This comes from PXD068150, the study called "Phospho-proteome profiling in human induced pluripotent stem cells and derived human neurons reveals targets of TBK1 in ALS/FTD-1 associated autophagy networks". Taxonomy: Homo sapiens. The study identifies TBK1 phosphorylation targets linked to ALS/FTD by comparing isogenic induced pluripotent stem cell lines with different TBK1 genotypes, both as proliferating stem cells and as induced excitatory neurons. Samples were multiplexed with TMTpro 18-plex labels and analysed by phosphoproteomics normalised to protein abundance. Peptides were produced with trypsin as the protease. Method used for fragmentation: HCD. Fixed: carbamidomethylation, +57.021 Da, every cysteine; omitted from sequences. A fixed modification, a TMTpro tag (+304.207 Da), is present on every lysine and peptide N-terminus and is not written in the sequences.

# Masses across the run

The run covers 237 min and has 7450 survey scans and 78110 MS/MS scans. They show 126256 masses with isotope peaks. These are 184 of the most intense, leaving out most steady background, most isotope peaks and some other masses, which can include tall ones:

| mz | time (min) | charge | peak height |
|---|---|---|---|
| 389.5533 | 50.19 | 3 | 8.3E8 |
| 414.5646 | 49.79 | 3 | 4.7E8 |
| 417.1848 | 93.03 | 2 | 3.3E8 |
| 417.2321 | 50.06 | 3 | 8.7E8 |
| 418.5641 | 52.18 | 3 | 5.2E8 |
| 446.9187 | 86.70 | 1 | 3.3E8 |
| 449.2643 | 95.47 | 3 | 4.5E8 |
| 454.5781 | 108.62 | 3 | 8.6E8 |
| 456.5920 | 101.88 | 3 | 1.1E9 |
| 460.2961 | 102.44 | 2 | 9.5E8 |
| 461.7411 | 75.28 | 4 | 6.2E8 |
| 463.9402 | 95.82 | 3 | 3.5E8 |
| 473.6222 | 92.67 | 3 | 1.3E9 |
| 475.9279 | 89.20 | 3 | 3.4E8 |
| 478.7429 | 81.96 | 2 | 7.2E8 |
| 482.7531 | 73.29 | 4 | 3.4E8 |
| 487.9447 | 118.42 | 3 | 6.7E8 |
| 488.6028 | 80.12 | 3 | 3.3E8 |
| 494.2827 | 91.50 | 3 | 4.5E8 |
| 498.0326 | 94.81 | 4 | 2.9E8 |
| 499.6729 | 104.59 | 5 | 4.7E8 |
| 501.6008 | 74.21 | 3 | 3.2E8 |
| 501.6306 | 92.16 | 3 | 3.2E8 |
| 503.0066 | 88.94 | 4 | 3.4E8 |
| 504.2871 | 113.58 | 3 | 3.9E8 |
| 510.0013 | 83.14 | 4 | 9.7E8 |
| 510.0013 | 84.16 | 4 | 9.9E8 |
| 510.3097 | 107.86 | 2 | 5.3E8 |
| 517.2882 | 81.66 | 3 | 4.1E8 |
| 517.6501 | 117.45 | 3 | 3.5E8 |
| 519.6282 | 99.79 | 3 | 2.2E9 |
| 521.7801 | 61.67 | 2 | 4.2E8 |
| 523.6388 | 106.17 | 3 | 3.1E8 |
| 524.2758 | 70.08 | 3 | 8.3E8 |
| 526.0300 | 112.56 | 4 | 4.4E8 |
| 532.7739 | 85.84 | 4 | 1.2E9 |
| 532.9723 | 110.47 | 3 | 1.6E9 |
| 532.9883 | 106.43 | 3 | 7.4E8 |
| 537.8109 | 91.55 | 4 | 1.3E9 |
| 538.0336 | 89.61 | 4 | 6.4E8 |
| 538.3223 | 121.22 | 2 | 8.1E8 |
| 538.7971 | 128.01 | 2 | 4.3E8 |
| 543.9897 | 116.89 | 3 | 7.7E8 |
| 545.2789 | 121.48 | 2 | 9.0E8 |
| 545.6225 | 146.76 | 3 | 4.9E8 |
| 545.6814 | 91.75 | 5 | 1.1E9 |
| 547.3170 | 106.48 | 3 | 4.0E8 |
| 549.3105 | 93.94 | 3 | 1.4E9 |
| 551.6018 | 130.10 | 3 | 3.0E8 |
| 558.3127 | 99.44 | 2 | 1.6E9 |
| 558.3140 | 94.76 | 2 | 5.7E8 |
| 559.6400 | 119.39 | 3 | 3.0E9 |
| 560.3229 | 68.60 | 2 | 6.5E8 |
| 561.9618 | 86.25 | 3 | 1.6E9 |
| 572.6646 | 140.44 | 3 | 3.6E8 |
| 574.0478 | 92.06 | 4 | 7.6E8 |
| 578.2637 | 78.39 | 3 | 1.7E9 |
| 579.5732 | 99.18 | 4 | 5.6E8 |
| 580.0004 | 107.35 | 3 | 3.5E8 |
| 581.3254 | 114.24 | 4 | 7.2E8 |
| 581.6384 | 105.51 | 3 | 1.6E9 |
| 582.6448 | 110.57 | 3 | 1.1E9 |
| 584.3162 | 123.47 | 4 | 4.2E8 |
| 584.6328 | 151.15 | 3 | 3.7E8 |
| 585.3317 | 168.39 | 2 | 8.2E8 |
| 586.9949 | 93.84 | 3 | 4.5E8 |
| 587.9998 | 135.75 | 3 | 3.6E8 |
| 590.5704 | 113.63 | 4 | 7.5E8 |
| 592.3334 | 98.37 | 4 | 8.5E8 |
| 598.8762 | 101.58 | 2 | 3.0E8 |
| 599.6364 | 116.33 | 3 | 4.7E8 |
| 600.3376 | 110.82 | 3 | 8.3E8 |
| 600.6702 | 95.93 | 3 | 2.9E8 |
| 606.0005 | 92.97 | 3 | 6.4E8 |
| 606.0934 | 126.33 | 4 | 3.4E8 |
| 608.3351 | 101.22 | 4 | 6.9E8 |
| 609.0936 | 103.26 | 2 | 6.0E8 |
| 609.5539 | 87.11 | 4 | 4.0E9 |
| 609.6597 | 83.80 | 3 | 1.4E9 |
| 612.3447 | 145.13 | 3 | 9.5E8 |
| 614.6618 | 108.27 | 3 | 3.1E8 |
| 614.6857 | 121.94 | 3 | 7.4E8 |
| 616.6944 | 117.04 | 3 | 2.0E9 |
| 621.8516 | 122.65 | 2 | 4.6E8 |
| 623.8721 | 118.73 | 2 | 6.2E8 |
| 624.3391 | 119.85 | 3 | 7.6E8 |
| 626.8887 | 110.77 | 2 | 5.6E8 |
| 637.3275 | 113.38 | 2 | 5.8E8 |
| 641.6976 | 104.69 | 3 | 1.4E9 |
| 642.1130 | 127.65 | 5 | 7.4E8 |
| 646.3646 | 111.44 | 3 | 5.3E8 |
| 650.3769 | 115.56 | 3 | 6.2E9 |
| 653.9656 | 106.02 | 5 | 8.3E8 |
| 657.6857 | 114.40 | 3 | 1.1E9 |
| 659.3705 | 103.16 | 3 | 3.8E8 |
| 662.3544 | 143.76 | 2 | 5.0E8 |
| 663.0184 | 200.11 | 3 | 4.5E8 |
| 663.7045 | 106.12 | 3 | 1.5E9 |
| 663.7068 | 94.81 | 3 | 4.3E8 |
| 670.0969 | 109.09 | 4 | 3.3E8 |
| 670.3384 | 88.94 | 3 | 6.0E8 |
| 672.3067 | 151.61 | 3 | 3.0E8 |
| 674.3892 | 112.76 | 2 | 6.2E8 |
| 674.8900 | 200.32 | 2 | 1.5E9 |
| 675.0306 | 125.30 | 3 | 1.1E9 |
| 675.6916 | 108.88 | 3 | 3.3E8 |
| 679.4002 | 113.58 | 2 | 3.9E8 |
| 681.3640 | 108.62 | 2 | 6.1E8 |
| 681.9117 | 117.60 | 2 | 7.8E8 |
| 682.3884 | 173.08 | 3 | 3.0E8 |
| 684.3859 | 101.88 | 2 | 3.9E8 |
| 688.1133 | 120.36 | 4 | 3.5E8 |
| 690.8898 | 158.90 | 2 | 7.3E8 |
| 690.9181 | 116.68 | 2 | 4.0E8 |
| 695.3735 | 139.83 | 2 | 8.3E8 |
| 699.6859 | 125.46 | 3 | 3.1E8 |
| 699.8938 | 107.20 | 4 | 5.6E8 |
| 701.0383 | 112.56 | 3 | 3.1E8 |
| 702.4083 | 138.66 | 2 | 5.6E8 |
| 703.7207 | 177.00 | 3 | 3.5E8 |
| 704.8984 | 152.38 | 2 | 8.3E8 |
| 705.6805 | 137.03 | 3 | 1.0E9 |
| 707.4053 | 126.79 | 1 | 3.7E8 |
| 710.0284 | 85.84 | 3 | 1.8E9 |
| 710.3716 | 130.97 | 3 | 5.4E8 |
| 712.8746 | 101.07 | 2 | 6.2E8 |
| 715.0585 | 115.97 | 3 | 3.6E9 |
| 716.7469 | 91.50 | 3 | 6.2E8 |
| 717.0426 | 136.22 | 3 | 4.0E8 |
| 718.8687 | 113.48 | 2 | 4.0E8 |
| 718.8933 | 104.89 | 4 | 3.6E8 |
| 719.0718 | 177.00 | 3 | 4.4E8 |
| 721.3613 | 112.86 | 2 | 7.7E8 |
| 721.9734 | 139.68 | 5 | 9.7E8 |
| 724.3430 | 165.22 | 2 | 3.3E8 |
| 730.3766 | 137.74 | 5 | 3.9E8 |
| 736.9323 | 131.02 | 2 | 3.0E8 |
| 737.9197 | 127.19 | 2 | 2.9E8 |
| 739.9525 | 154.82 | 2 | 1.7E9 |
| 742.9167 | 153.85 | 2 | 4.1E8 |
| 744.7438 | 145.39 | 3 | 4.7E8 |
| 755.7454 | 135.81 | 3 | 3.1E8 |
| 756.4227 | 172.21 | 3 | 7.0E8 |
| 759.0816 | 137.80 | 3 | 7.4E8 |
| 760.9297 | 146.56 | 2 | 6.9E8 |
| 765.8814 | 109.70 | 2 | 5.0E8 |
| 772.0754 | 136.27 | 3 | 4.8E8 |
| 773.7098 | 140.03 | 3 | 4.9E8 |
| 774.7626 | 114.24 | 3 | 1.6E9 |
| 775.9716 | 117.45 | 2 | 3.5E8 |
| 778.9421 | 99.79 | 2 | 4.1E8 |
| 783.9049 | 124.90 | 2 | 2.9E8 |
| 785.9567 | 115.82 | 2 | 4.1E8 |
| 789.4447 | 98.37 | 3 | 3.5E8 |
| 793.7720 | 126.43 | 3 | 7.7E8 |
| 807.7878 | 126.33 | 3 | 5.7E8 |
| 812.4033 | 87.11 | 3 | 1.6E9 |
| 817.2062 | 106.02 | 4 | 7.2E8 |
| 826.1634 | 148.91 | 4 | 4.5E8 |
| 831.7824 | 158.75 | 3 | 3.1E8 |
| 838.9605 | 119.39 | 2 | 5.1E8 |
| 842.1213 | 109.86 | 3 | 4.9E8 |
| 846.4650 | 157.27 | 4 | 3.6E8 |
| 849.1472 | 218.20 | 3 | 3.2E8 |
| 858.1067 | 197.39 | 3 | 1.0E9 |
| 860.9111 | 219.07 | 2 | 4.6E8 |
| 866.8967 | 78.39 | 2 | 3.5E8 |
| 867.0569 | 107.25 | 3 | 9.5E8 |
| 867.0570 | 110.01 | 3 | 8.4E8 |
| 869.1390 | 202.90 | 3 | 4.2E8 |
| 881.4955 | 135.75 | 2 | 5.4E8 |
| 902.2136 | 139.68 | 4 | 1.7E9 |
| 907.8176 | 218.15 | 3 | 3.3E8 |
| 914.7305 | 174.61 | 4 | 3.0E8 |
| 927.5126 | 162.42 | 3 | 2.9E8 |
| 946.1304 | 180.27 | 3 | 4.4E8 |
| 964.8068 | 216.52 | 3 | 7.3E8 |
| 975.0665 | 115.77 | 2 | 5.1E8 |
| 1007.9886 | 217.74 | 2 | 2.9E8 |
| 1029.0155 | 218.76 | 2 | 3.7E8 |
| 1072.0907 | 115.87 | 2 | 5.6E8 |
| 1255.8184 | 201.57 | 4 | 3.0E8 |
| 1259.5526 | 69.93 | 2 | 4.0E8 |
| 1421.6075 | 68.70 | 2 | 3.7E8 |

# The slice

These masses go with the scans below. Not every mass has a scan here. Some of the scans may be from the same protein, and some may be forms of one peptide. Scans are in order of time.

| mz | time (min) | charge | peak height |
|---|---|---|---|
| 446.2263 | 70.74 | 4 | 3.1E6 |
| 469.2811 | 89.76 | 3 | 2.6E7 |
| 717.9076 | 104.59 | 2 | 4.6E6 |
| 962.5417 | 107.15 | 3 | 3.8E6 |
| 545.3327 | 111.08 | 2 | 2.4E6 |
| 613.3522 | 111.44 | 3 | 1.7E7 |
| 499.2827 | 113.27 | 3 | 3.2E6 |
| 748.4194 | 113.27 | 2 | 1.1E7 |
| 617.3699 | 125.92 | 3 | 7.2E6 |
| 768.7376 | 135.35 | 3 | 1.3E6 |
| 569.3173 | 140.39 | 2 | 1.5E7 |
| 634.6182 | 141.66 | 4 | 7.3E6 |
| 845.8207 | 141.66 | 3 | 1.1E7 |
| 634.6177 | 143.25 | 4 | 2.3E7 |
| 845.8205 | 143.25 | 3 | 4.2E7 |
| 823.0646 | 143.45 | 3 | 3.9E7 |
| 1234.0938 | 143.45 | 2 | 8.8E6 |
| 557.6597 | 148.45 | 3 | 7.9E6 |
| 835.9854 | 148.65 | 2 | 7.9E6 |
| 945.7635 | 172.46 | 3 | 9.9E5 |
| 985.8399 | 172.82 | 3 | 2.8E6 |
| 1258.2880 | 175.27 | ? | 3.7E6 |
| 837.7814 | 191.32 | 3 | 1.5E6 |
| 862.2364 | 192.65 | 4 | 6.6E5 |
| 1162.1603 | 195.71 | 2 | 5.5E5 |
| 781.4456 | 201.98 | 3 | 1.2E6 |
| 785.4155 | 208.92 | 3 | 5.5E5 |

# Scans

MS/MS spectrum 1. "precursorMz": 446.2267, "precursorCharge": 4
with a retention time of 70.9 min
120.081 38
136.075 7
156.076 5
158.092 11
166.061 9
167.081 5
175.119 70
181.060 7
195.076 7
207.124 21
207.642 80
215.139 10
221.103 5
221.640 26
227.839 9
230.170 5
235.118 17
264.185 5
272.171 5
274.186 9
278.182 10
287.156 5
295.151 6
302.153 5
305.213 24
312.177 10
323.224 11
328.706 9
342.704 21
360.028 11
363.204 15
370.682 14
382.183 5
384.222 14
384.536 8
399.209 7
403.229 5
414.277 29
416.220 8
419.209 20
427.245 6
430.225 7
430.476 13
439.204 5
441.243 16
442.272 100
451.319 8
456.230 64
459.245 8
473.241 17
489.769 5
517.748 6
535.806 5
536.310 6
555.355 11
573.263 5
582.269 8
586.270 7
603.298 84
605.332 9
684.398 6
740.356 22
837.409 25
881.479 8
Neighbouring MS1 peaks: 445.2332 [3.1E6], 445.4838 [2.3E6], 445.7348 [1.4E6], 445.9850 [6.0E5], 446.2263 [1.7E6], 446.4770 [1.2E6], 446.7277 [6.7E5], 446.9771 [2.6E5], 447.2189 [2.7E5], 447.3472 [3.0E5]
Putative peptide: HLEM(ox)NPHFGSHR 99%
Protein: ATP-dependent RNA helicase A (DHX9, Q08211)
Matched peaks: imm F 120.081, y1-17 158.092, y1 175.119, int PH-28 207.124, b1^2 221.640, int PH 235.118, b2^2 278.182, y2-17 295.151, y5^2 302.153, whole tag 305.213, y2 312.177, b3^2 342.704, y6^2 370.682, y3-17 382.183, y3 399.209, a1 414.277, b4^2 416.220, y7^2 419.209, p-64^4 430.225, p-64^4 M+1 430.476, y4-17 439.204, b1 442.272, y4 456.230, b5^2 473.241, b2 555.355, y5-17 586.270, y5 603.298, b3 684.398, y6 740.356, y7 837.409, b5-64 881.479

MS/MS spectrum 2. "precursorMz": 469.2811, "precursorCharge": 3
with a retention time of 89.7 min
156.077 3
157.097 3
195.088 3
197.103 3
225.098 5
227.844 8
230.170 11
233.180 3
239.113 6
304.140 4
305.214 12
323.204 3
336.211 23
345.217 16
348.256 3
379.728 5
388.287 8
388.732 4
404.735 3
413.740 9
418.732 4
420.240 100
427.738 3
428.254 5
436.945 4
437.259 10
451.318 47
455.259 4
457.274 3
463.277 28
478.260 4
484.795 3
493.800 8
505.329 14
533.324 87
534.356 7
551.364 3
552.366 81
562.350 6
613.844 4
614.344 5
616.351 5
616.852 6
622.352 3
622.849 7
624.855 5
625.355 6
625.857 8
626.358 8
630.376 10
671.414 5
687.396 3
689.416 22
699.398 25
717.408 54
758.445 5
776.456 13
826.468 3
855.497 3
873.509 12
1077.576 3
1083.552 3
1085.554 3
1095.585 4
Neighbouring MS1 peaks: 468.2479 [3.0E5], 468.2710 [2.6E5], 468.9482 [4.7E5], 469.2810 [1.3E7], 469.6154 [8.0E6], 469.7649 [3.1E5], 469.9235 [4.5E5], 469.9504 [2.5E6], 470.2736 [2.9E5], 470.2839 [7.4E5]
Putative peptide: DLPSHTK 99%
Protein: Spliceosome-associated protein CWC15 homolog (CWC15, Q9P013)
Matched peaks: int SH-28 197.103, int SH 225.098, int HT 239.113, whole tag 305.214, y3-18^2 336.211, y3^2 345.217, y4-18^2 379.728, y4^2 388.732, b5-18^2 418.732, b1 420.240, b5^2 427.738, y5-18^2 428.254, y5^2 437.259, y1 451.318, p-18^3 463.277, b6^2 478.260, y6-18^2 484.795, y6^2 493.800, a2 505.329, b2 533.324, y2-18 534.356, y2 552.366, b3 630.376, y3-18 671.414, a4 689.416, b4-18 699.398, b4 717.408, y4-18 758.445, y4 776.456, y5-18 855.497, y5 873.509

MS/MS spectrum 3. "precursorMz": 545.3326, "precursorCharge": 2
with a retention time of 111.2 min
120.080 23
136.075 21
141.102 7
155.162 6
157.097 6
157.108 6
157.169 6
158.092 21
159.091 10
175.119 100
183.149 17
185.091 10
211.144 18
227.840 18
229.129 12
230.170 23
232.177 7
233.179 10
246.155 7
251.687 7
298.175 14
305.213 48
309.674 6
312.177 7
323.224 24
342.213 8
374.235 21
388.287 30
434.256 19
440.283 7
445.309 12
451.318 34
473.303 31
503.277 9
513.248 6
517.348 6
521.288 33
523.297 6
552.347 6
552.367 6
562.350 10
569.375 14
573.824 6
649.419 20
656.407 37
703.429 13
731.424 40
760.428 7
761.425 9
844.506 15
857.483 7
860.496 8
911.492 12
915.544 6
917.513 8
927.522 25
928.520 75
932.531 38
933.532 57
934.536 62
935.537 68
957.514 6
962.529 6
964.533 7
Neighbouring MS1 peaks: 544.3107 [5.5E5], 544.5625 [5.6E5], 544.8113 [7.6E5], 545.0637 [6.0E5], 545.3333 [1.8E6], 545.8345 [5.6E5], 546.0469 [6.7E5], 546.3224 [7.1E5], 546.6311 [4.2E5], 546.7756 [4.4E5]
Putative peptide: ESPLLAR 65%; or anything else 35%
Protein: BTB/POZ domain-containing protein KCTD3 (KCTD3, Q9Y597) (or a close relative), if the peptide is right
Matched peaks: y1-18 157.108, y1-17 158.092, y1 175.119, y2-17 229.129, y2 246.155, int SPL 298.175, whole tag 305.213, y3-17 342.213, b1 434.256, b2-18 503.277, b2 521.288, y5-17 552.347, y5 569.375, y6 656.407, a4 703.429, b4 731.424, b5 844.506, b6 915.544

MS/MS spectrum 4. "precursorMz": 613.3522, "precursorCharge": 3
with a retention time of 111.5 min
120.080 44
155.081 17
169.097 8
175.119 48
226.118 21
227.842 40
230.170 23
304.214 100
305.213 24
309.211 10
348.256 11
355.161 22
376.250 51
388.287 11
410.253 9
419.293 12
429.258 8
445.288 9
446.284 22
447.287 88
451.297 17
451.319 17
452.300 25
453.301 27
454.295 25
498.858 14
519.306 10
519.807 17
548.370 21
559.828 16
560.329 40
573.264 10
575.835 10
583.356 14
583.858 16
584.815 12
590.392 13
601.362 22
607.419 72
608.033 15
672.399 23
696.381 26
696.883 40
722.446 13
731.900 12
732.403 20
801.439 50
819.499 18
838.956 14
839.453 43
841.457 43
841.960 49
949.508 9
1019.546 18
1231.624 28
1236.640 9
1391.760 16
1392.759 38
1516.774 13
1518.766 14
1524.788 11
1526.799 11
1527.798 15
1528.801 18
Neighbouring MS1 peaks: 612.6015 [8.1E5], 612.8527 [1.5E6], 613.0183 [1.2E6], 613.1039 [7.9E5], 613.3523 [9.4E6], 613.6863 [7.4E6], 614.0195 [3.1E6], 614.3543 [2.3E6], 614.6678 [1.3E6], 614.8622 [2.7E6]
Putative peptide: no reliable match

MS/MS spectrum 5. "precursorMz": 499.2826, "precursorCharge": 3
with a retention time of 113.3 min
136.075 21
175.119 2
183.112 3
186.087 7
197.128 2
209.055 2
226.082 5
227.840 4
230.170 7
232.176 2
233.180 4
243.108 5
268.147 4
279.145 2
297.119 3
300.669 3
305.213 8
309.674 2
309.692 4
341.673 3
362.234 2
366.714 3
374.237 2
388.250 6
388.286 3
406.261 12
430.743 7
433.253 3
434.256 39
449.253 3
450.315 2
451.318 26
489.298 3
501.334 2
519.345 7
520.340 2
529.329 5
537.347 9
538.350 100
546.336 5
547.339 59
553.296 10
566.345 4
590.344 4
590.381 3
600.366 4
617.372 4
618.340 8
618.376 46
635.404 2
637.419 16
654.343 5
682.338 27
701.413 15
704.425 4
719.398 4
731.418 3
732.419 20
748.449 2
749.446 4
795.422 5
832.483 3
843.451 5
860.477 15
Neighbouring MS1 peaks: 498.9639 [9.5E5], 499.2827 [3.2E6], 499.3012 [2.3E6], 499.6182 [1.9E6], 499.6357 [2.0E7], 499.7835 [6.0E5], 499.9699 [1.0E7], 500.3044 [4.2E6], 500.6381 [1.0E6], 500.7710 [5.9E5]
Putative peptide: TM(ox)EIYSK 99%
Protein: Replication factor C subunit 2 (RFC2, P35250)
Matched peaks: imm Y 136.075, whole tag 305.213, b1 406.261, y1 451.318, b2-64 489.298, y2-18 520.340, y2 538.350, b2 553.296, b3-64 618.340, a3 654.343, b3 682.338, y3 701.413, b4-64 731.418, b4 795.422
Likely co-fragmented peptide: ELANQVSK [z=3] - b2 547.339, b3 618.376, y3 637.419, b4 732.419, b5 860.477

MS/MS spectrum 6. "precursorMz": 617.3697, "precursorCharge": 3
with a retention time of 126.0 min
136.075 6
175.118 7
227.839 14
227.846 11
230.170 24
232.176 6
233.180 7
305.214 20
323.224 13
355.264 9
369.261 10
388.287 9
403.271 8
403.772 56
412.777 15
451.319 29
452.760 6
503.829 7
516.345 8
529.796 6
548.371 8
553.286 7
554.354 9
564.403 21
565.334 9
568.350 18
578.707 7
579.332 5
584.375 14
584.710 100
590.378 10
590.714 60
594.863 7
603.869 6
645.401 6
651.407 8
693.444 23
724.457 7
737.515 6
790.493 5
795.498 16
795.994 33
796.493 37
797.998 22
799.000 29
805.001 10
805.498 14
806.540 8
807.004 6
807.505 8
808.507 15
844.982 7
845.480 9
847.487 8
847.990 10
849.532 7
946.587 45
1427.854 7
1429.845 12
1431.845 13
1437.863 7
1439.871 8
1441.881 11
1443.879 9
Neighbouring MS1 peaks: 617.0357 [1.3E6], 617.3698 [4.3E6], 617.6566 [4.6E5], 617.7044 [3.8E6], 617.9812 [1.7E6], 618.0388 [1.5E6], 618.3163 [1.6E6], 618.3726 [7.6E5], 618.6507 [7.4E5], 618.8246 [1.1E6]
Putative peptide: KS(ph)PGVEIK 99%
Protein: BTB/POZ domain-containing protein KCTD3 (KCTD3, Q9Y597)
Matched peaks: whole tag 305.214, b1^2 369.261, b2-98^2 403.772, y1 451.319, b2^2 452.760, b4^2 529.796, y2 564.403, b5^2 579.332, p-98^3 584.710, b6-98^2 594.863, b7-98^2 651.407, y3 693.444, b1 737.515, b2-98 806.540, y5 849.532, y6 946.587

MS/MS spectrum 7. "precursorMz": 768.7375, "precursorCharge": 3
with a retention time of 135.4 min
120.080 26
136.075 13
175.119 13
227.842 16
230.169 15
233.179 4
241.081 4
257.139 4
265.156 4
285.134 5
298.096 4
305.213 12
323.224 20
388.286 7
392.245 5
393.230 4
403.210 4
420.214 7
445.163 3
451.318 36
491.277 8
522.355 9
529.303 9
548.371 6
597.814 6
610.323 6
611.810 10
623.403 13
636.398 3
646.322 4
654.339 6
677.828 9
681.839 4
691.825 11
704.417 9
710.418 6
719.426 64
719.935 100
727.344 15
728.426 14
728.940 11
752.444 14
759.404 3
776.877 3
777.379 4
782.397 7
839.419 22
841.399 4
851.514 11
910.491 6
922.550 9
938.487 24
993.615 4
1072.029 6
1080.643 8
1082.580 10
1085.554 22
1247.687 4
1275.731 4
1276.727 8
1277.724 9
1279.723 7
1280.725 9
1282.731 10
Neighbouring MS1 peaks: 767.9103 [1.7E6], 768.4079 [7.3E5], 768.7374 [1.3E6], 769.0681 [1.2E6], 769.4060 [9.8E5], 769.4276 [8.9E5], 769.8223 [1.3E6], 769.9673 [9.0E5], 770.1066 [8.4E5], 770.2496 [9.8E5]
Putative peptide: GEYQGVFHCAVETAK 99%
Protein: Mitochondrial dicarboxylate carrier (SLC25A10, Q9UBX3)
Matched peaks: imm F 120.080, imm Y 136.075, whole tag 305.213, int FHC 445.163, y1 451.318, b2 491.277, y2 522.355, y8^2 610.323, b8^2 611.810, y3 623.403, b3 654.339, b9^2 691.825, b10^2 727.344, y4 752.444, b11^2 776.877, b11^2 M+1 777.379, b4 782.397, b5 839.419, b12^2 841.399, y5 851.514, a6 910.491, y6 922.550, b6 938.487, y7 1082.580, b7 1085.554

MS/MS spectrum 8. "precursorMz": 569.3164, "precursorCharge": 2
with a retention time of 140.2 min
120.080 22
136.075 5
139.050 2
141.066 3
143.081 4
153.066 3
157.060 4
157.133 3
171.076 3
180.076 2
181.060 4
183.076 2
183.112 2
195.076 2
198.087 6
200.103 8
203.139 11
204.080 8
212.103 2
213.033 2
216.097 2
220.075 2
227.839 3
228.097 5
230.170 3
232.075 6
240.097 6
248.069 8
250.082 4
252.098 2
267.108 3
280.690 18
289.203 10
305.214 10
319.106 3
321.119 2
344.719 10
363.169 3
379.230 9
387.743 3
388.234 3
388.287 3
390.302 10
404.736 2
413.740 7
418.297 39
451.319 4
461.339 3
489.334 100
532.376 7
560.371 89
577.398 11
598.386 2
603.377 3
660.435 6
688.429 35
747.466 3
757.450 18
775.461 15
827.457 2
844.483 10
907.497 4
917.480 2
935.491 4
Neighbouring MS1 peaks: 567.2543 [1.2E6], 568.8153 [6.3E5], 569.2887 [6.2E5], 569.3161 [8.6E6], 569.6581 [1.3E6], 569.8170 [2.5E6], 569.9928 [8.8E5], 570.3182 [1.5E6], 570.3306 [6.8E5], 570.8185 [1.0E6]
Putative peptide: LAAQSCAL 99%
Protein: ATP-dependent RNA helicase A (DHX9, Q08211)
Matched peaks: int AA 143.081, int QS-18 198.087, int AQ 200.103, y2 203.139, int CA-28 204.080, int QS 216.097, int SC-28 220.075, int CA 232.075, int SC 248.069, whole tag 305.214, int SCA 319.106, y3 363.169, a1 390.302, b1 418.297, a2 461.339, b2 489.334, a3 532.376, b3 560.371, a4 660.435, b4 688.429, a5 747.466, b5-18 757.450, b5 775.461, a6 907.497, b6-18 917.480, b6 935.491

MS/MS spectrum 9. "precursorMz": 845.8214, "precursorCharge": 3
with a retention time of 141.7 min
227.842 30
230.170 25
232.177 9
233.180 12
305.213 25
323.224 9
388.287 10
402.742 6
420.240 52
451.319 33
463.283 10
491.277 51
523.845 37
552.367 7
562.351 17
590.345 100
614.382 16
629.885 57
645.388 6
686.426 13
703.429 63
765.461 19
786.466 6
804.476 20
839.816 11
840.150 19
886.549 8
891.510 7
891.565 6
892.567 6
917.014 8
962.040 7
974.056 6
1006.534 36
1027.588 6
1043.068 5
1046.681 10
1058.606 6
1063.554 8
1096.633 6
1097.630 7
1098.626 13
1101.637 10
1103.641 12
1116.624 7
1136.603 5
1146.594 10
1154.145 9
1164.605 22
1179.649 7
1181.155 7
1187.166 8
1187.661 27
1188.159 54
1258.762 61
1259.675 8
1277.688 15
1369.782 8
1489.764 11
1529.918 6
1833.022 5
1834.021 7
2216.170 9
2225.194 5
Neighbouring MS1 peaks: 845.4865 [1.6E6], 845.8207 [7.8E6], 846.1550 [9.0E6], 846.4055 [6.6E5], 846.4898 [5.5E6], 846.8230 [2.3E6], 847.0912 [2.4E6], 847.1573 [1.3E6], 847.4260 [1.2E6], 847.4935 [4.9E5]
Putative peptide: DAVITSN(deam)GTLPDKYK 99%
Protein: Alpha-aminoadipic semialdehyde synthase, mitochondrial (AASS, Q9UDR5)
Matched peaks: whole tag 305.213, b1 420.240, y1 451.319, a2 463.283, b2 491.277, y3^2 523.845, a3 562.351, b3 590.345, y2 614.382, y5^2 629.885, int PDK 645.388, y6^2 686.426, b4 703.429, y8^2 765.461, b5-18 786.466, b5 804.476, p-18^3 839.816, p-17^3 840.150, b6 891.510, y11^2 917.014, b7 1006.534, b14^2 1043.068, y3 1046.681, y14^2 1058.606, b8 1063.554, a9 1136.603, b9-18 1146.594, b9 1164.605, y5 1258.762, b10-18 1259.675, b10 1277.688, b12 1489.764, y8 1529.918, y11 1833.022, y11 M+1 1834.021

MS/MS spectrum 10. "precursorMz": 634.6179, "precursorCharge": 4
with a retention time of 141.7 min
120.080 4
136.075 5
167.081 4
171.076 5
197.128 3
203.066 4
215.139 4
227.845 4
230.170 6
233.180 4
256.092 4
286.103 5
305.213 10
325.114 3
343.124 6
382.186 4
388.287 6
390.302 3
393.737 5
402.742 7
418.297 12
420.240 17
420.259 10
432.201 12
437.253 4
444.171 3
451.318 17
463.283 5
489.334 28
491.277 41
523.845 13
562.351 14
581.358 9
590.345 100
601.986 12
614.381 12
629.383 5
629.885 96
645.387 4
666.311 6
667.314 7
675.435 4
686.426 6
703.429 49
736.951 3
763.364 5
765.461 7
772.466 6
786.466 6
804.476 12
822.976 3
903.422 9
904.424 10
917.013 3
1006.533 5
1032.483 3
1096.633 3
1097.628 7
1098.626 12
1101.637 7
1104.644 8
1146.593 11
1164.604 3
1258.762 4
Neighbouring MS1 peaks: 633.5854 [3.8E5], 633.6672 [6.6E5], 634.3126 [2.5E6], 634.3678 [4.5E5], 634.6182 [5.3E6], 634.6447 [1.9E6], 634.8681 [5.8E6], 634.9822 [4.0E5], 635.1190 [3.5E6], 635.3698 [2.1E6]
Same neutral mass as scan 9, in a different charge state and at about the same time. Shared peaks include that scan's y1, y2, y3^2, y5, y5^2, y6^2, y8^2 and y11^2.
Putative peptide: DAVITSN(deam)GTLPDKYK 99%
Protein: Alpha-aminoadipic semialdehyde synthase, mitochondrial (AASS, Q9UDR5)
Matched peaks: imm Y 136.075, int IT-18 197.128, int SN(deam) 203.066, int IT 215.139, whole tag 305.213, b1 420.240, y5^3 420.259, y1 451.318, a2 463.283, b2 491.277, y3^2 523.845, a3 562.351, y4^2 581.358, b3 590.345, y2 614.381, y5^2 629.885, int PDK 645.387, a4 675.435, y6^2 686.426, b4 703.429, y7^2 736.951, y8^2 765.461, b5-18 786.466, b5 804.476, y9^2 822.976, y11^2 917.013, b7 1006.533, b9-18 1146.593, b9 1164.604, y5 1258.762

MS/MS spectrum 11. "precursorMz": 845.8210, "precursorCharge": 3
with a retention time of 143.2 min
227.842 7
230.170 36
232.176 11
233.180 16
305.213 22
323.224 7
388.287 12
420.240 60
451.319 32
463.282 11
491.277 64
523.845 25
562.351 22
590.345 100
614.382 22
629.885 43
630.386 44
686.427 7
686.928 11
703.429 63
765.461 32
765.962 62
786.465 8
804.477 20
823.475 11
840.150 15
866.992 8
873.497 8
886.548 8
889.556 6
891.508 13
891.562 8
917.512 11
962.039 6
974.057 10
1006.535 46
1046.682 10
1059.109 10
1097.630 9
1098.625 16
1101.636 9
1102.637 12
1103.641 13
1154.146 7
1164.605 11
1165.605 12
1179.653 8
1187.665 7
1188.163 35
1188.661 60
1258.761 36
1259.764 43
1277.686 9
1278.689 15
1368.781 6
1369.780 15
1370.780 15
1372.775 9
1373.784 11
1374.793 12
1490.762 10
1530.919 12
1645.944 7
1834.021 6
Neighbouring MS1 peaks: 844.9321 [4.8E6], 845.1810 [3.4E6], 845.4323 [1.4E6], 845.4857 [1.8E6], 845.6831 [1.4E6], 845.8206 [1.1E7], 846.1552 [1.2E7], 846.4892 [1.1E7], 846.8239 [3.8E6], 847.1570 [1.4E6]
The same precursor as scan 9. The peaks in common include that scan's y1, y2, y3, y3^2, y5, y5^2, y6^2 and y8^2.
Putative peptide: DAVITSN(deam)GTLPDKYK 99%
Protein: Alpha-aminoadipic semialdehyde synthase, mitochondrial (AASS, Q9UDR5)
Matched peaks: whole tag 305.213, b1 420.240, y1 451.319, a2 463.282, b2 491.277, y3^2 523.845, a3 562.351, b3 590.345, y2 614.382, y5^2 629.885, y5^2 M+1 630.386, y6^2 686.427, y6^2 M+1 686.928, b4 703.429, y8^2 765.461, b5-18 786.465, b5 804.477, p-17^3 840.150, b6-18 873.497, b6 891.508, b7 1006.535, y3 1046.682, b9 1164.605, b9 M+1 1165.605, y5 1258.761, y5 M+1 1259.764, b10 1277.686, b10 M+1 1278.689

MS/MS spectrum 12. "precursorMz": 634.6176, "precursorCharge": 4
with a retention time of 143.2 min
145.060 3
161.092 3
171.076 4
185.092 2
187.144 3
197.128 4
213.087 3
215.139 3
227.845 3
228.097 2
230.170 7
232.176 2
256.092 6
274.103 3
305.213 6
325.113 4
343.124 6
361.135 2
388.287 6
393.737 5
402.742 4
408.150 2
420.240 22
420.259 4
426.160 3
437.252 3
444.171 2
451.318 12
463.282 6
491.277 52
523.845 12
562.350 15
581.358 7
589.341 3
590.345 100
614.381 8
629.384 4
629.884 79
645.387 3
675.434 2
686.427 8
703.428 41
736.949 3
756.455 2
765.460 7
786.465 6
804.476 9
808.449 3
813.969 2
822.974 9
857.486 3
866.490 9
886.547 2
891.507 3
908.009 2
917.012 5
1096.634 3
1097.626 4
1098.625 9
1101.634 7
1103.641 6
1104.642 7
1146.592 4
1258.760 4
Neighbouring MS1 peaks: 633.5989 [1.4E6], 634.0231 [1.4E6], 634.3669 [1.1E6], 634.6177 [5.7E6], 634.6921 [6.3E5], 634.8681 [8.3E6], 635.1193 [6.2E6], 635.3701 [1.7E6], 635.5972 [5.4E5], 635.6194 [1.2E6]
The same neutral mass as scan 11, at another charge and at about the same time. Recurring here: scan 11's b6, y1, y2, y3^2, y5, y5^2, y6^2 and y8^2.
Putative peptide: DAVITSN(deam)GTLPDKYK 99%
Protein: Alpha-aminoadipic semialdehyde synthase, mitochondrial (AASS, Q9UDR5)
Matched peaks: int PD-28 185.092, int IT-28 187.144, int IT-18 197.128, int PD 213.087, int IT 215.139, int N(deam)GT-18 256.092, int N(deam)GT 274.103, whole tag 305.213, int TSN(deam)G 361.135, b1 420.240, y5^3 420.259, y1 451.318, a2 463.282, b2 491.277, y3^2 523.845, a3 562.350, y4^2 581.358, b3 590.345, y2 614.381, y5^2 629.884, int PDK 645.387, a4 675.434, y6^2 686.427, b4 703.428, y7^2 736.949, y8-18^2 756.455, y8^2 765.460, b5-18 786.465, b5 804.476, int PDKY 808.449, y9-18^2 813.969, y9^2 822.974, y10-18^2 857.486, y10^2 866.490, b6 891.507, y11-18^2 908.009, y11^2 917.012, b9-18 1146.592, y5 1258.760

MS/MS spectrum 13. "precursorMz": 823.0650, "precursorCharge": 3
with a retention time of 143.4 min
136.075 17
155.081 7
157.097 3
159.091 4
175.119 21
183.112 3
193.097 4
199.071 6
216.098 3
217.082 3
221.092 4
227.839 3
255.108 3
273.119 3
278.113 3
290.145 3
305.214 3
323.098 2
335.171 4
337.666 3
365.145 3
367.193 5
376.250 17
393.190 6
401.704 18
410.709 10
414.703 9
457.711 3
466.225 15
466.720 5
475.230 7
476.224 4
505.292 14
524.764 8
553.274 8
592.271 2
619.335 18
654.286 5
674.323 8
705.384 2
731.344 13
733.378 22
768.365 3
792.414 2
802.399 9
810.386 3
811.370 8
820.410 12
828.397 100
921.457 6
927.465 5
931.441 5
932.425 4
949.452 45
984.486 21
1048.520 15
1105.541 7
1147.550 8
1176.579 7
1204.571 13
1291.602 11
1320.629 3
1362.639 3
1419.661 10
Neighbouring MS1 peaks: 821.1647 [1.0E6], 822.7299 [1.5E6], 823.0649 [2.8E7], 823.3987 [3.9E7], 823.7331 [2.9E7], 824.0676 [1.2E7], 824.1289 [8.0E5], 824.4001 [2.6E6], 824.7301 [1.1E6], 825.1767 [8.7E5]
Putative peptide: AENNSEVGASGYGVPGPTWDR 99%
Protein: ATP-dependent RNA helicase A (DHX9, Q08211)
Matched peaks: imm Y 136.075, int PG 155.081, int VG 157.097, imm W 159.091, y1 175.119, int GY-28 193.097, int SE-18 199.071, int GAS 216.098, int SE 217.082, int GY 221.092, y2-17 273.119, int GYG 278.113, y2 290.145, whole tag 305.214, y5^2 337.666, int SGYG 365.145, b1 376.250, y7^2 414.703, y3 476.224, b2 505.292, b3 619.335, int PGPTWD 654.286, y5 674.323, a4 705.384, y6 731.344, b4 733.378, a5 792.414, b5-18 802.399, y7-18 810.386, y7-17 811.370, b5 820.410, y7 828.397, a6 921.457, y8 927.465, b6-18 931.441, b6-17 932.425, b6 949.452, y9 984.486, b7 1048.520, b8 1105.541, y10 1147.550, b9 1176.579, y11 1204.571, y12 1291.602, b11 1320.629, y13 1362.639, y14 1419.661

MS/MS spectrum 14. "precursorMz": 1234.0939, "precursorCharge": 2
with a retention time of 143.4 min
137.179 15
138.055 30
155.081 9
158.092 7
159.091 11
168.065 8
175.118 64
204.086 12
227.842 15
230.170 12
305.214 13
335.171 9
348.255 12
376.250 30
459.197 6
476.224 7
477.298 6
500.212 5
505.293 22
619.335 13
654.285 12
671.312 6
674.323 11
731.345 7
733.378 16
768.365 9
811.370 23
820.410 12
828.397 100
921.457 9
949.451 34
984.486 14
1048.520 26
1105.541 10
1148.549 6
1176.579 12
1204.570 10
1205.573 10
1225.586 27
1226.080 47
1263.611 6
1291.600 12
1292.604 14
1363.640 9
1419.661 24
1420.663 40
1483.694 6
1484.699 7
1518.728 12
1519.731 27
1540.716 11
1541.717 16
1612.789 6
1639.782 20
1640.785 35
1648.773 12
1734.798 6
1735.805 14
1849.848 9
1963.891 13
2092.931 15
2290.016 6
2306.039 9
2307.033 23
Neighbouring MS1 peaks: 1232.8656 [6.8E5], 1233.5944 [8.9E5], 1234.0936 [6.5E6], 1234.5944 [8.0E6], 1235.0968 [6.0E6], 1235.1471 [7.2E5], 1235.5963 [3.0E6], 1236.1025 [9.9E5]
The same neutral mass as scan 13, in a different charge state and at about the same time. Recurring here: that scan's y3, y5, y6, y7, y9, y11, y12 and y14.
Putative peptide: AENNSEVGASGYGVPGPTWDR 99%
Protein: ATP-dependent RNA helicase A (DHX9, Q08211)
Matched peaks: int PG 155.081, y1-17 158.092, imm W 159.091, y1 175.118, whole tag 305.214, a1 348.255, b1 376.250, y3-17 459.197, y3 476.224, a2 477.298, int PTWD 500.212, b2 505.293, b3 619.335, int PGPTWD 654.285, y5 674.323, y6 731.345, b4 733.378, y7-17 811.370, b5 820.410, y7 828.397, a6 921.457, b6 949.451, y9 984.486, b7 1048.520, b8 1105.541, b9 1176.579, y11 1204.570, y11 M+1 1205.573, p-17^2 1225.586, p-17^2 M+1 1226.080, b10 1263.611, y12 1291.600, y12 M+1 1292.604, y14 1419.661, y14 M+1 1420.663, b12 1483.694, b12 M+1 1484.699, y15 1518.728, b13 1540.716, b13 M+1 1541.717, b14 1639.782, b14 M+1 1640.785, y17 1734.798

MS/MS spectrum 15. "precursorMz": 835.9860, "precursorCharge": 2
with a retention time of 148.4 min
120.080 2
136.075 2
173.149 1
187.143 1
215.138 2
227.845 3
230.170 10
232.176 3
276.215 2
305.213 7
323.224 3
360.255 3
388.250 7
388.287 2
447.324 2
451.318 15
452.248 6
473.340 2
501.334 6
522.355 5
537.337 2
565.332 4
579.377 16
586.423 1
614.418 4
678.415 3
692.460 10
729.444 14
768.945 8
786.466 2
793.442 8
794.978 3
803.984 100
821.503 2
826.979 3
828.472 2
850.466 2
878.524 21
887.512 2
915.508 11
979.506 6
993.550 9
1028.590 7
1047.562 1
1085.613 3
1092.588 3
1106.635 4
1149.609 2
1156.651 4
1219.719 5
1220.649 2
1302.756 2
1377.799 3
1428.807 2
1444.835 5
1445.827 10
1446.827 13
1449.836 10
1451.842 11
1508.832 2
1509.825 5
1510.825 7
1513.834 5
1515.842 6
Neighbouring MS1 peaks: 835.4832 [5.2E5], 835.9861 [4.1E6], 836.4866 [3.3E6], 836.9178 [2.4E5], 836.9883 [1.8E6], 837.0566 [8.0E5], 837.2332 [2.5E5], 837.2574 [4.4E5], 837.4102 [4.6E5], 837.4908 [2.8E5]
Putative peptide: M(ox)LLDGEIGAK 99%
Protein: Alpha-aminoadipic semialdehyde synthase, mitochondrial (AASS, Q9UDR5)
Matched peaks: whole tag 305.213, y1 451.318, b1 452.248, b2-64 501.334, y2 522.355, a2 537.337, b2 565.332, y3 579.377, b3-64 614.418, b3 678.415, y4 692.460, b4-64 729.444, b5-64 786.466, b4 793.442, p-64^2 803.984, y5 821.503, p-18^2 826.979, b5 850.466, y6 878.524, b6-64 915.508, b6 979.506, y7 993.550, b7-64 1028.590, b8-64 1085.613, b7 1092.588, y8 1106.635, b8 1149.609, b9-64 1156.651, y9 1219.719, b9 1220.649

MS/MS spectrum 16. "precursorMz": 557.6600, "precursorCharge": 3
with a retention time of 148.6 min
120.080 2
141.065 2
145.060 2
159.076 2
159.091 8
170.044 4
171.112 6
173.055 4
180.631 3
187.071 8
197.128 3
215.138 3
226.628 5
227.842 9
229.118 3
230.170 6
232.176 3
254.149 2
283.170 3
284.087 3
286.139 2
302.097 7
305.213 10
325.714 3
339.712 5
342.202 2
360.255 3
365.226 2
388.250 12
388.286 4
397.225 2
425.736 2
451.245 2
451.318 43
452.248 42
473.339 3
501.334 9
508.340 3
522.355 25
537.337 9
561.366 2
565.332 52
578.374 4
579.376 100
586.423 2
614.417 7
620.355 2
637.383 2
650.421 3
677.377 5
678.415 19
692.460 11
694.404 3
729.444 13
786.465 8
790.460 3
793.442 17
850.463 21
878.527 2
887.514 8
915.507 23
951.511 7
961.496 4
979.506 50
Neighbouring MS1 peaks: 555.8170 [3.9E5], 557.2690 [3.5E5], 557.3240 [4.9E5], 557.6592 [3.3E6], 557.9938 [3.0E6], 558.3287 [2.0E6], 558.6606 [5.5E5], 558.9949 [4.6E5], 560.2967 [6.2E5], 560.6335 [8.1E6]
Same neutral mass as scan 15, in a different charge state and at about the same time. Shared peaks include that scan's b4, b5, b6, y1, y2, y3, y4 and y6.
Putative peptide: M(ox)LLDGEIGAK 99%
Protein: Alpha-aminoadipic semialdehyde synthase, mitochondrial (AASS, Q9UDR5)
Matched peaks: int DG-28 145.060, int GE-28 159.076, int IG 171.112, int DG 173.055, int GE 187.071, int LD 229.118, int DGE-18 284.087, int LDG 286.139, int DGE 302.097, whole tag 305.213, int LLD 342.202, y1 451.318, b1 452.248, b2-64 501.334, y2 522.355, a2 537.337, y3-18 561.366, b2 565.332, y3 579.376, b3-64 614.417, a3 650.421, b3 678.415, y4 692.460, b4-64 729.444, b5-64 786.465, b4 793.442, b5 850.463, y6 878.527, b6-64 915.507, a6 951.511, b6-18 961.496, b6 979.506

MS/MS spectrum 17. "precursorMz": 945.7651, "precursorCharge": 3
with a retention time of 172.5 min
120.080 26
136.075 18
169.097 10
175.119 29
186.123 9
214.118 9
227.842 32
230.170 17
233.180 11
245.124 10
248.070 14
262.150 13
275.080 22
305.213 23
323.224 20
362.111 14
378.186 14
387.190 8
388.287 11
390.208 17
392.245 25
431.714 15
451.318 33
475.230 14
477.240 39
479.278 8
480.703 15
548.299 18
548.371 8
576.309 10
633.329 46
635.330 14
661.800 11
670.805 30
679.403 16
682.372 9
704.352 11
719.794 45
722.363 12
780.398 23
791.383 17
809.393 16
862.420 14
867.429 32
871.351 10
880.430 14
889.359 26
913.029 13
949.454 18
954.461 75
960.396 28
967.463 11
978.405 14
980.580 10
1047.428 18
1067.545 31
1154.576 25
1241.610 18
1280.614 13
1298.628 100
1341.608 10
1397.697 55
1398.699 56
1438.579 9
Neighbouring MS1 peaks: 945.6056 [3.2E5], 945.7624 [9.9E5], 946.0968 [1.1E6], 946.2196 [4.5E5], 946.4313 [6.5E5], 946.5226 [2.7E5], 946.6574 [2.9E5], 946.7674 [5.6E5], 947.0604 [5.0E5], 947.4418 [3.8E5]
Putative peptide: SSS(ph)SSSASCNVVGSSLSSFGVSGASR 55%; or SSSS(ph)SSASCNVVGSSLSSFGVSGASR 30%; or SSSSS(ph)SASCNVVGSSLSSFGVSGASR 10%
Protein: Transcription factor Sp8 (SP8, Q8IXZ3)
Matched peaks (best match): imm F 120.080, y1 175.119, int NV-28 186.123, int NV 214.118, y2-17 245.124, int SC 248.070, y2 262.150, int CN 275.080, whole tag 305.213, int SCN 362.111, y4 390.208, b1 392.245, y5 477.240, b2 479.278, b3-98 548.299, y6 576.309, y7 633.329, b4-98 635.330, b5-98 722.363, y8 780.398, b6-98 809.393, y9 867.429, b7-98 880.430, b6-18 889.359, y10 954.461, b7-18 960.396, b8-98 967.463, b7 978.405, b8-18 1047.428, y11 1067.545, y12 1154.576, y13 1241.610, y14-18 1280.614, y14 1298.628, y15 1397.697, y15 M+1 1398.699, b11 1438.579

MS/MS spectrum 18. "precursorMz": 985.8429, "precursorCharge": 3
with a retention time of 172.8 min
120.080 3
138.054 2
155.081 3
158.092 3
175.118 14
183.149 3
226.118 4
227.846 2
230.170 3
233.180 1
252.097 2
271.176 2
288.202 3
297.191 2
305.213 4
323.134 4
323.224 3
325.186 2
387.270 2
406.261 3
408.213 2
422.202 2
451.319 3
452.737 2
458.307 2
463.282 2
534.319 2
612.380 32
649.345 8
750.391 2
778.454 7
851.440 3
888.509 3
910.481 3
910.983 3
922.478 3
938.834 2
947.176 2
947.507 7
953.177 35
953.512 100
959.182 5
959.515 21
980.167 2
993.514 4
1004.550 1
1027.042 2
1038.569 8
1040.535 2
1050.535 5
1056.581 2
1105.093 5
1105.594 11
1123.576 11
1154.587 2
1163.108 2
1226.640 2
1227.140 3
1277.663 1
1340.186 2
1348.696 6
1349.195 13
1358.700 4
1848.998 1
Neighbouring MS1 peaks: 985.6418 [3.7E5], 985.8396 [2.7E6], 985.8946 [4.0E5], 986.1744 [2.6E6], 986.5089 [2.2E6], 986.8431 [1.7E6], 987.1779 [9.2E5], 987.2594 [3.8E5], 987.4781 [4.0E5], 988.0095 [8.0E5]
Putative peptide: TGADTTAAGPLFQQRPYPS(ph)PGAVLR 99%
Protein: Polyglutamine-binding protein 1 (PQBP1, O60828)
Matched peaks: imm F 120.080, int GP 155.081, y1-17 158.092, y1 175.118, int AGP 226.118, y2-17 271.176, y2 288.202, whole tag 305.213, int PGAV 325.186, y3 387.270, b1 406.261, y4 458.307, b2 463.282, b3 534.319, y6 612.380, b4 649.345, b5 750.391, y8-98 778.454, b6 851.440, b15^2 910.481, b15^2 M+1 910.983, b7 922.478, p-98^3 953.177, p-98^3 M+1 953.512, p-17^3 980.167, b8 993.514, y10-98 1038.569, b17^2 1040.535, b9 1050.535, y21-98^2 1105.093, y21-98^2 M+1 1105.594, b19-98^2 1123.576, y24-98^2 1226.640, y24-98^2 M+1 1227.140

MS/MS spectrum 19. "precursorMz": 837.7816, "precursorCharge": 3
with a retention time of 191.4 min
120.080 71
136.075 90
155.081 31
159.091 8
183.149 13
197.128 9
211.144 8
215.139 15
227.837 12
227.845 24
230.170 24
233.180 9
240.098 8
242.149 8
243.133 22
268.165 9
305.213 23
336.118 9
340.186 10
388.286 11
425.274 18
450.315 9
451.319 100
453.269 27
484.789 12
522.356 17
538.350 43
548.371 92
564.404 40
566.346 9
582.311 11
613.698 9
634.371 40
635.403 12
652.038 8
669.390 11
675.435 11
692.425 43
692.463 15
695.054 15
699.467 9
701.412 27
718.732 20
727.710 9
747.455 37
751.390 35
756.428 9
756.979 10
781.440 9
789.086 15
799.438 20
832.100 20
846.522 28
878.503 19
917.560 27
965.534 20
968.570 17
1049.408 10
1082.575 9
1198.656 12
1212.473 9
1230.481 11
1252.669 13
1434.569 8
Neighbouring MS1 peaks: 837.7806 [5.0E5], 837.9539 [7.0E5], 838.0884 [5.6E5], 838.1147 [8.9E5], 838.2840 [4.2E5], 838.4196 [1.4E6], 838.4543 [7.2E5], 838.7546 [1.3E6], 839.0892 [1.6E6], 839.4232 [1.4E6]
Putative peptide: TIDLVAYGDIN(deam)GFSAM(ox)AK 80%; or anything else 20%
Protein: Alpha-aminoadipic semialdehyde synthase, mitochondrial (AASS, Q9UDR5), if the peptide is right
Matched peaks: imm F 120.080, imm Y 136.075, whole tag 305.213, int YGD 336.118, y1 451.319, y2 522.356, b3 634.371, y3 669.390, b4 747.455, p-17^3 832.100, b5 846.522, b6 917.560, y8-64 1082.575, b9 1252.669

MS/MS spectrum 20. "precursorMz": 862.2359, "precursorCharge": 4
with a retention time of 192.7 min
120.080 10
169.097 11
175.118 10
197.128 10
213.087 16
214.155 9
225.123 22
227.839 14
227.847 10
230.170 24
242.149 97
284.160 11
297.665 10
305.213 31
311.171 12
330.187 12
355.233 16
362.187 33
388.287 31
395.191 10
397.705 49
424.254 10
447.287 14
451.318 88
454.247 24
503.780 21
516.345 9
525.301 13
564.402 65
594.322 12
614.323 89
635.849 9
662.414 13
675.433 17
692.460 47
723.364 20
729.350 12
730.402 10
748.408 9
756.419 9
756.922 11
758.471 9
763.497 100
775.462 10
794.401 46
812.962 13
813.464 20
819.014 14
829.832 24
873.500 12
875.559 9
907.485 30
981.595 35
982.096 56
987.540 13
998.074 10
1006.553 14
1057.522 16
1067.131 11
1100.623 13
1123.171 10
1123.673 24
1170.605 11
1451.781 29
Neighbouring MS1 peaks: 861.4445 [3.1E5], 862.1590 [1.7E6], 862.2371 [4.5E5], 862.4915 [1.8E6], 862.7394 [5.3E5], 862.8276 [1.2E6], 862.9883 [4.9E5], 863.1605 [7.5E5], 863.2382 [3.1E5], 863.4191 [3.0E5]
Putative peptide: AAM(ox)EALVVEVTKQPAIISQLDPVNER 90%
Protein: ATP-dependent RNA helicase A (DHX9, Q08211)
Matched peaks: y1 175.118, whole tag 305.213, int PVN 311.171, b2 447.287, b3 594.322, y5 614.323, int TKQ 662.414, b4 723.364, y6 729.350, b5-64 730.402, b5 794.401, b6 907.485, b13^2 998.074, b7 1006.553, y9 1057.522, y10 1170.605, y13 1451.781

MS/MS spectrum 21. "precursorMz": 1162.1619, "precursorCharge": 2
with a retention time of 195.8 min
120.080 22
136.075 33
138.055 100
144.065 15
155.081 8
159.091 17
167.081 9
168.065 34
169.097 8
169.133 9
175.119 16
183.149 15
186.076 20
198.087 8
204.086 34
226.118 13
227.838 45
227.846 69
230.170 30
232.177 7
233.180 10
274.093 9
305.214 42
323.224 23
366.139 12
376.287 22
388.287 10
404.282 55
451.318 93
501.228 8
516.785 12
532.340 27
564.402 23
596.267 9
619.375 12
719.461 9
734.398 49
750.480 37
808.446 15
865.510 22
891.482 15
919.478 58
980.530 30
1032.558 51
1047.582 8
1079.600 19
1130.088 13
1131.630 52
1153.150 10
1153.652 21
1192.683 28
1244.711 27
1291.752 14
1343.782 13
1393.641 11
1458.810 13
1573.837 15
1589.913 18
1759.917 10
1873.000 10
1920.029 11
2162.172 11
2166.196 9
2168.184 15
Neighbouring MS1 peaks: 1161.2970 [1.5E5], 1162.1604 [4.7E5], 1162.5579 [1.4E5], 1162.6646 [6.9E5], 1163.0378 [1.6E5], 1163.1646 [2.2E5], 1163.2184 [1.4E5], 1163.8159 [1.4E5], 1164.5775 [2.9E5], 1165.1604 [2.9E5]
Putative peptide: VQSDGQIVLVDDWIK 99%
Protein: ATP-dependent RNA helicase A (DHX9, Q08211)
Matched peaks: imm W 159.091, whole tag 305.214, a1 376.287, b1 404.282, y1 451.318, b2 532.340, y2 564.402, b3 619.375, b4 734.398, y3 750.480, y4 865.510, a6 891.482, b6 919.478, y5 980.530, b7 1032.558, y6 1079.600, b8 1131.630, p-18^2 1153.150, p-17^2 1153.652, y7 1192.683, b9 1244.711, y8 1291.752, b10 1343.782, b11 1458.810, b12 1573.837, y11 1589.913, b13 1759.917, b14 1873.000, y14 1920.029

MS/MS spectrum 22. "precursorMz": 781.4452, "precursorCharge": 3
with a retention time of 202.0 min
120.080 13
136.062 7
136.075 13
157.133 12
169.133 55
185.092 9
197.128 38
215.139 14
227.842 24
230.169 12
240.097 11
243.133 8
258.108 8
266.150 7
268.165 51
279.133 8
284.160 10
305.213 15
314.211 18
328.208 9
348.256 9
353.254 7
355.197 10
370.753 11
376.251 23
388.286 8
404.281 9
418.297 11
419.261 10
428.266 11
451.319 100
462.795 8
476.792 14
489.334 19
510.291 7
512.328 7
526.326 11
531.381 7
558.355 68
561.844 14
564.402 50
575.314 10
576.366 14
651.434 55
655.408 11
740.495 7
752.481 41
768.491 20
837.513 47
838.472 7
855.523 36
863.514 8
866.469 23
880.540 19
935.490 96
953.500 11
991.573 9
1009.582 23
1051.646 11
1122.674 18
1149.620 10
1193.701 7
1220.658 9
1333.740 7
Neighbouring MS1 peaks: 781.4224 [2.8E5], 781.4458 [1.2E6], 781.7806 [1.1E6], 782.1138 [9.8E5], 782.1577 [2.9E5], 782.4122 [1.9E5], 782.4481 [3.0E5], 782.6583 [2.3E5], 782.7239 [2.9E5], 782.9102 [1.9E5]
Putative peptide: ALS(ph)PLSPVAIEQTSLK 99%
Protein: Zinc finger protein 521 (ZNF521, Q96K83)
Matched peaks: int PV-28 169.133, int SP 185.092, int PV 197.128, int IE-28 215.139, int EQ-18 240.097, int IE 243.133, int EQ 258.108, int SPV-18 266.150, int PVA 268.165, int SPV 284.160, whole tag 305.213, a1 348.256, int SPVA 355.197, b1 376.251, y1 451.319, b2 489.334, int PVAIE 510.291, b3-98 558.355, y2 564.402, y3 651.434, b4-98 655.408, y4 752.481, b5-98 768.491, a5 838.472, b6-98 855.523, y5-17 863.514, b5 866.469, y5 880.540, b6-18 935.490, b6 953.500, y6-18 991.573, y6 1009.582, b8-98 1051.646, y7 1122.674, b8 1149.620, y8 1193.701, b9 1220.658, b10 1333.740

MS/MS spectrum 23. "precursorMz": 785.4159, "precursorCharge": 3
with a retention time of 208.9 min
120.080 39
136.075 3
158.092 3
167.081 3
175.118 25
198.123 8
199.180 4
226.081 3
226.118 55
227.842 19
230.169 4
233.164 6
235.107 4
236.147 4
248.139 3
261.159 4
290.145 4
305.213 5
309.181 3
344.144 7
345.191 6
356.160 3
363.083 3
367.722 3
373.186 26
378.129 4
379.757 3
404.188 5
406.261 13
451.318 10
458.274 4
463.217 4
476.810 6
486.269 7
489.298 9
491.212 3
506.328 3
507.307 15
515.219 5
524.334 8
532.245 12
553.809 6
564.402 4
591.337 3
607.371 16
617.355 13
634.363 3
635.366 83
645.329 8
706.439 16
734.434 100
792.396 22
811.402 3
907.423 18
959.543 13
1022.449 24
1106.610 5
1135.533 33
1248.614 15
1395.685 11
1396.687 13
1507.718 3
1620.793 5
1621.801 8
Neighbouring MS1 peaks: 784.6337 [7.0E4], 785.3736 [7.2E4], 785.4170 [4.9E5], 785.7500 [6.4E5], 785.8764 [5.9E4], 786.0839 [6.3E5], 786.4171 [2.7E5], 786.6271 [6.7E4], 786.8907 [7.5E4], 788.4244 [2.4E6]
Putative peptide: TTQVPQFILDDFIQNDR 99%
Protein: ATP-dependent RNA helicase A (DHX9, Q08211)
Matched peaks: imm F 120.080, y1-17 158.092, y1 175.118, int PQ-28 198.123, int PQ 226.118, int FI-28 233.164, int FI 261.159, y2 290.145, whole tag 305.213, int LDD 344.144, int PQF 373.186, int DDF 378.129, y3 404.188, b1 406.261, int PQFI 486.269, b2-18 489.298, int LDDF 491.212, b2 507.307, y4-17 515.219, y4 532.245, a3 607.371, b3-18 617.355, b3 635.366, y5 645.329, a4 706.439, b4 734.434, y6 792.396, y7 907.423, b6 959.543, y8 1022.449, b7 1106.610, y9 1135.533, y10 1248.614, y11 1395.685, y11 M+1 1396.687, y13 1620.793, y13 M+1 1621.801

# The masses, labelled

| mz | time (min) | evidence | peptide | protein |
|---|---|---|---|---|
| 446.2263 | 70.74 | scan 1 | HLEM(ox)NPHFGSHR | DHX9 |
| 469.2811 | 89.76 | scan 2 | DLPSHTK | CWC15 |
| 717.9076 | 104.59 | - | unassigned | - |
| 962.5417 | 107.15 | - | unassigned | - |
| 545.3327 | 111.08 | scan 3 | ESPLLAR (uncertain) | KCTD3 (or a close relative), if the peptide is right |
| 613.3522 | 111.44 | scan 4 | unassigned | - |
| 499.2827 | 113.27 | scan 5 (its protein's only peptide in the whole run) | TM(ox)EIYSK | RFC2 (rests on one peptide) |
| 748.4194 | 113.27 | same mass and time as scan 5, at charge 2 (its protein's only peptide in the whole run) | TM(ox)EIYSK | RFC2 (rests on one peptide) |
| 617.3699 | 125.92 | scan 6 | KS(ph)PGVEIK | KCTD3 |
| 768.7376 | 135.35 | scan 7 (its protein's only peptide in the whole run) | GEYQGVFHCAVETAK | SLC25A10 (rests on one peptide) |
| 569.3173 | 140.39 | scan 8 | LAAQSCAL | DHX9 |
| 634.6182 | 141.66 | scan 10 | DAVITSN(deam)GTLPDKYK | AASS |
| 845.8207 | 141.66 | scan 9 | DAVITSN(deam)GTLPDKYK | AASS |
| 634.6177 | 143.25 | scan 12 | DAVITSN(deam)GTLPDKYK | AASS |
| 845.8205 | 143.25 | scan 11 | DAVITSN(deam)GTLPDKYK | AASS |
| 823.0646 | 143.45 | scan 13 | AENNSEVGASGYGVPGPTWDR | DHX9 |
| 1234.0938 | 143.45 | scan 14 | AENNSEVGASGYGVPGPTWDR | DHX9 |
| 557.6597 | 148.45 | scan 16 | M(ox)LLDGEIGAK | AASS |
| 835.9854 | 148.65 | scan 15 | M(ox)LLDGEIGAK | AASS |
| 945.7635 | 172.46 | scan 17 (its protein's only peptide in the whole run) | SSS(ph)SSSASCNVVGSSLSSFGVSGASR (site uncertain) | SP8 (rests on one peptide) |
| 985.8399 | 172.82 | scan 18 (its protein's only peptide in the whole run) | TGADTTAAGPLFQQRPYPS(ph)PGAVLR | PQBP1 (rests on one peptide) |
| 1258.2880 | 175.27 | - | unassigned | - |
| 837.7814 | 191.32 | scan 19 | TIDLVAYGDIN(deam)GFSAM(ox)AK (uncertain) | AASS, if the peptide is right |
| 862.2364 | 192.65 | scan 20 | AAM(ox)EALVVEVTKQPAIISQLDPVNER | DHX9 |
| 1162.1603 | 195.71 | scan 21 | VQSDGQIVLVDDWIK | DHX9 |
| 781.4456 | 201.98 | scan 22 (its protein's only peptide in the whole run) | ALS(ph)PLSPVAIEQTSLK | ZNF521 (rests on one peptide) |
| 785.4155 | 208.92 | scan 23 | TTQVPQFILDDFIQNDR | DHX9 |

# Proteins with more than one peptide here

- Scans 1, 8, 13, 14, 20, 21 and 23: 6 peptides of ATP-dependent RNA helicase A (DHX9, Q08211). These scans cover residues 121-141, 237-244, 418-434, 669-680, 1075-1089 and 1105-1130 of its 1270 residues.
- Scans 9, 10, 11, 12, 15 and 16: 2 peptides of Alpha-aminoadipic semialdehyde synthase, mitochondrial (AASS, Q9UDR5). These scans cover residues 446-460 and 884-893 of its 926 residues. Scan 19 may belong here too.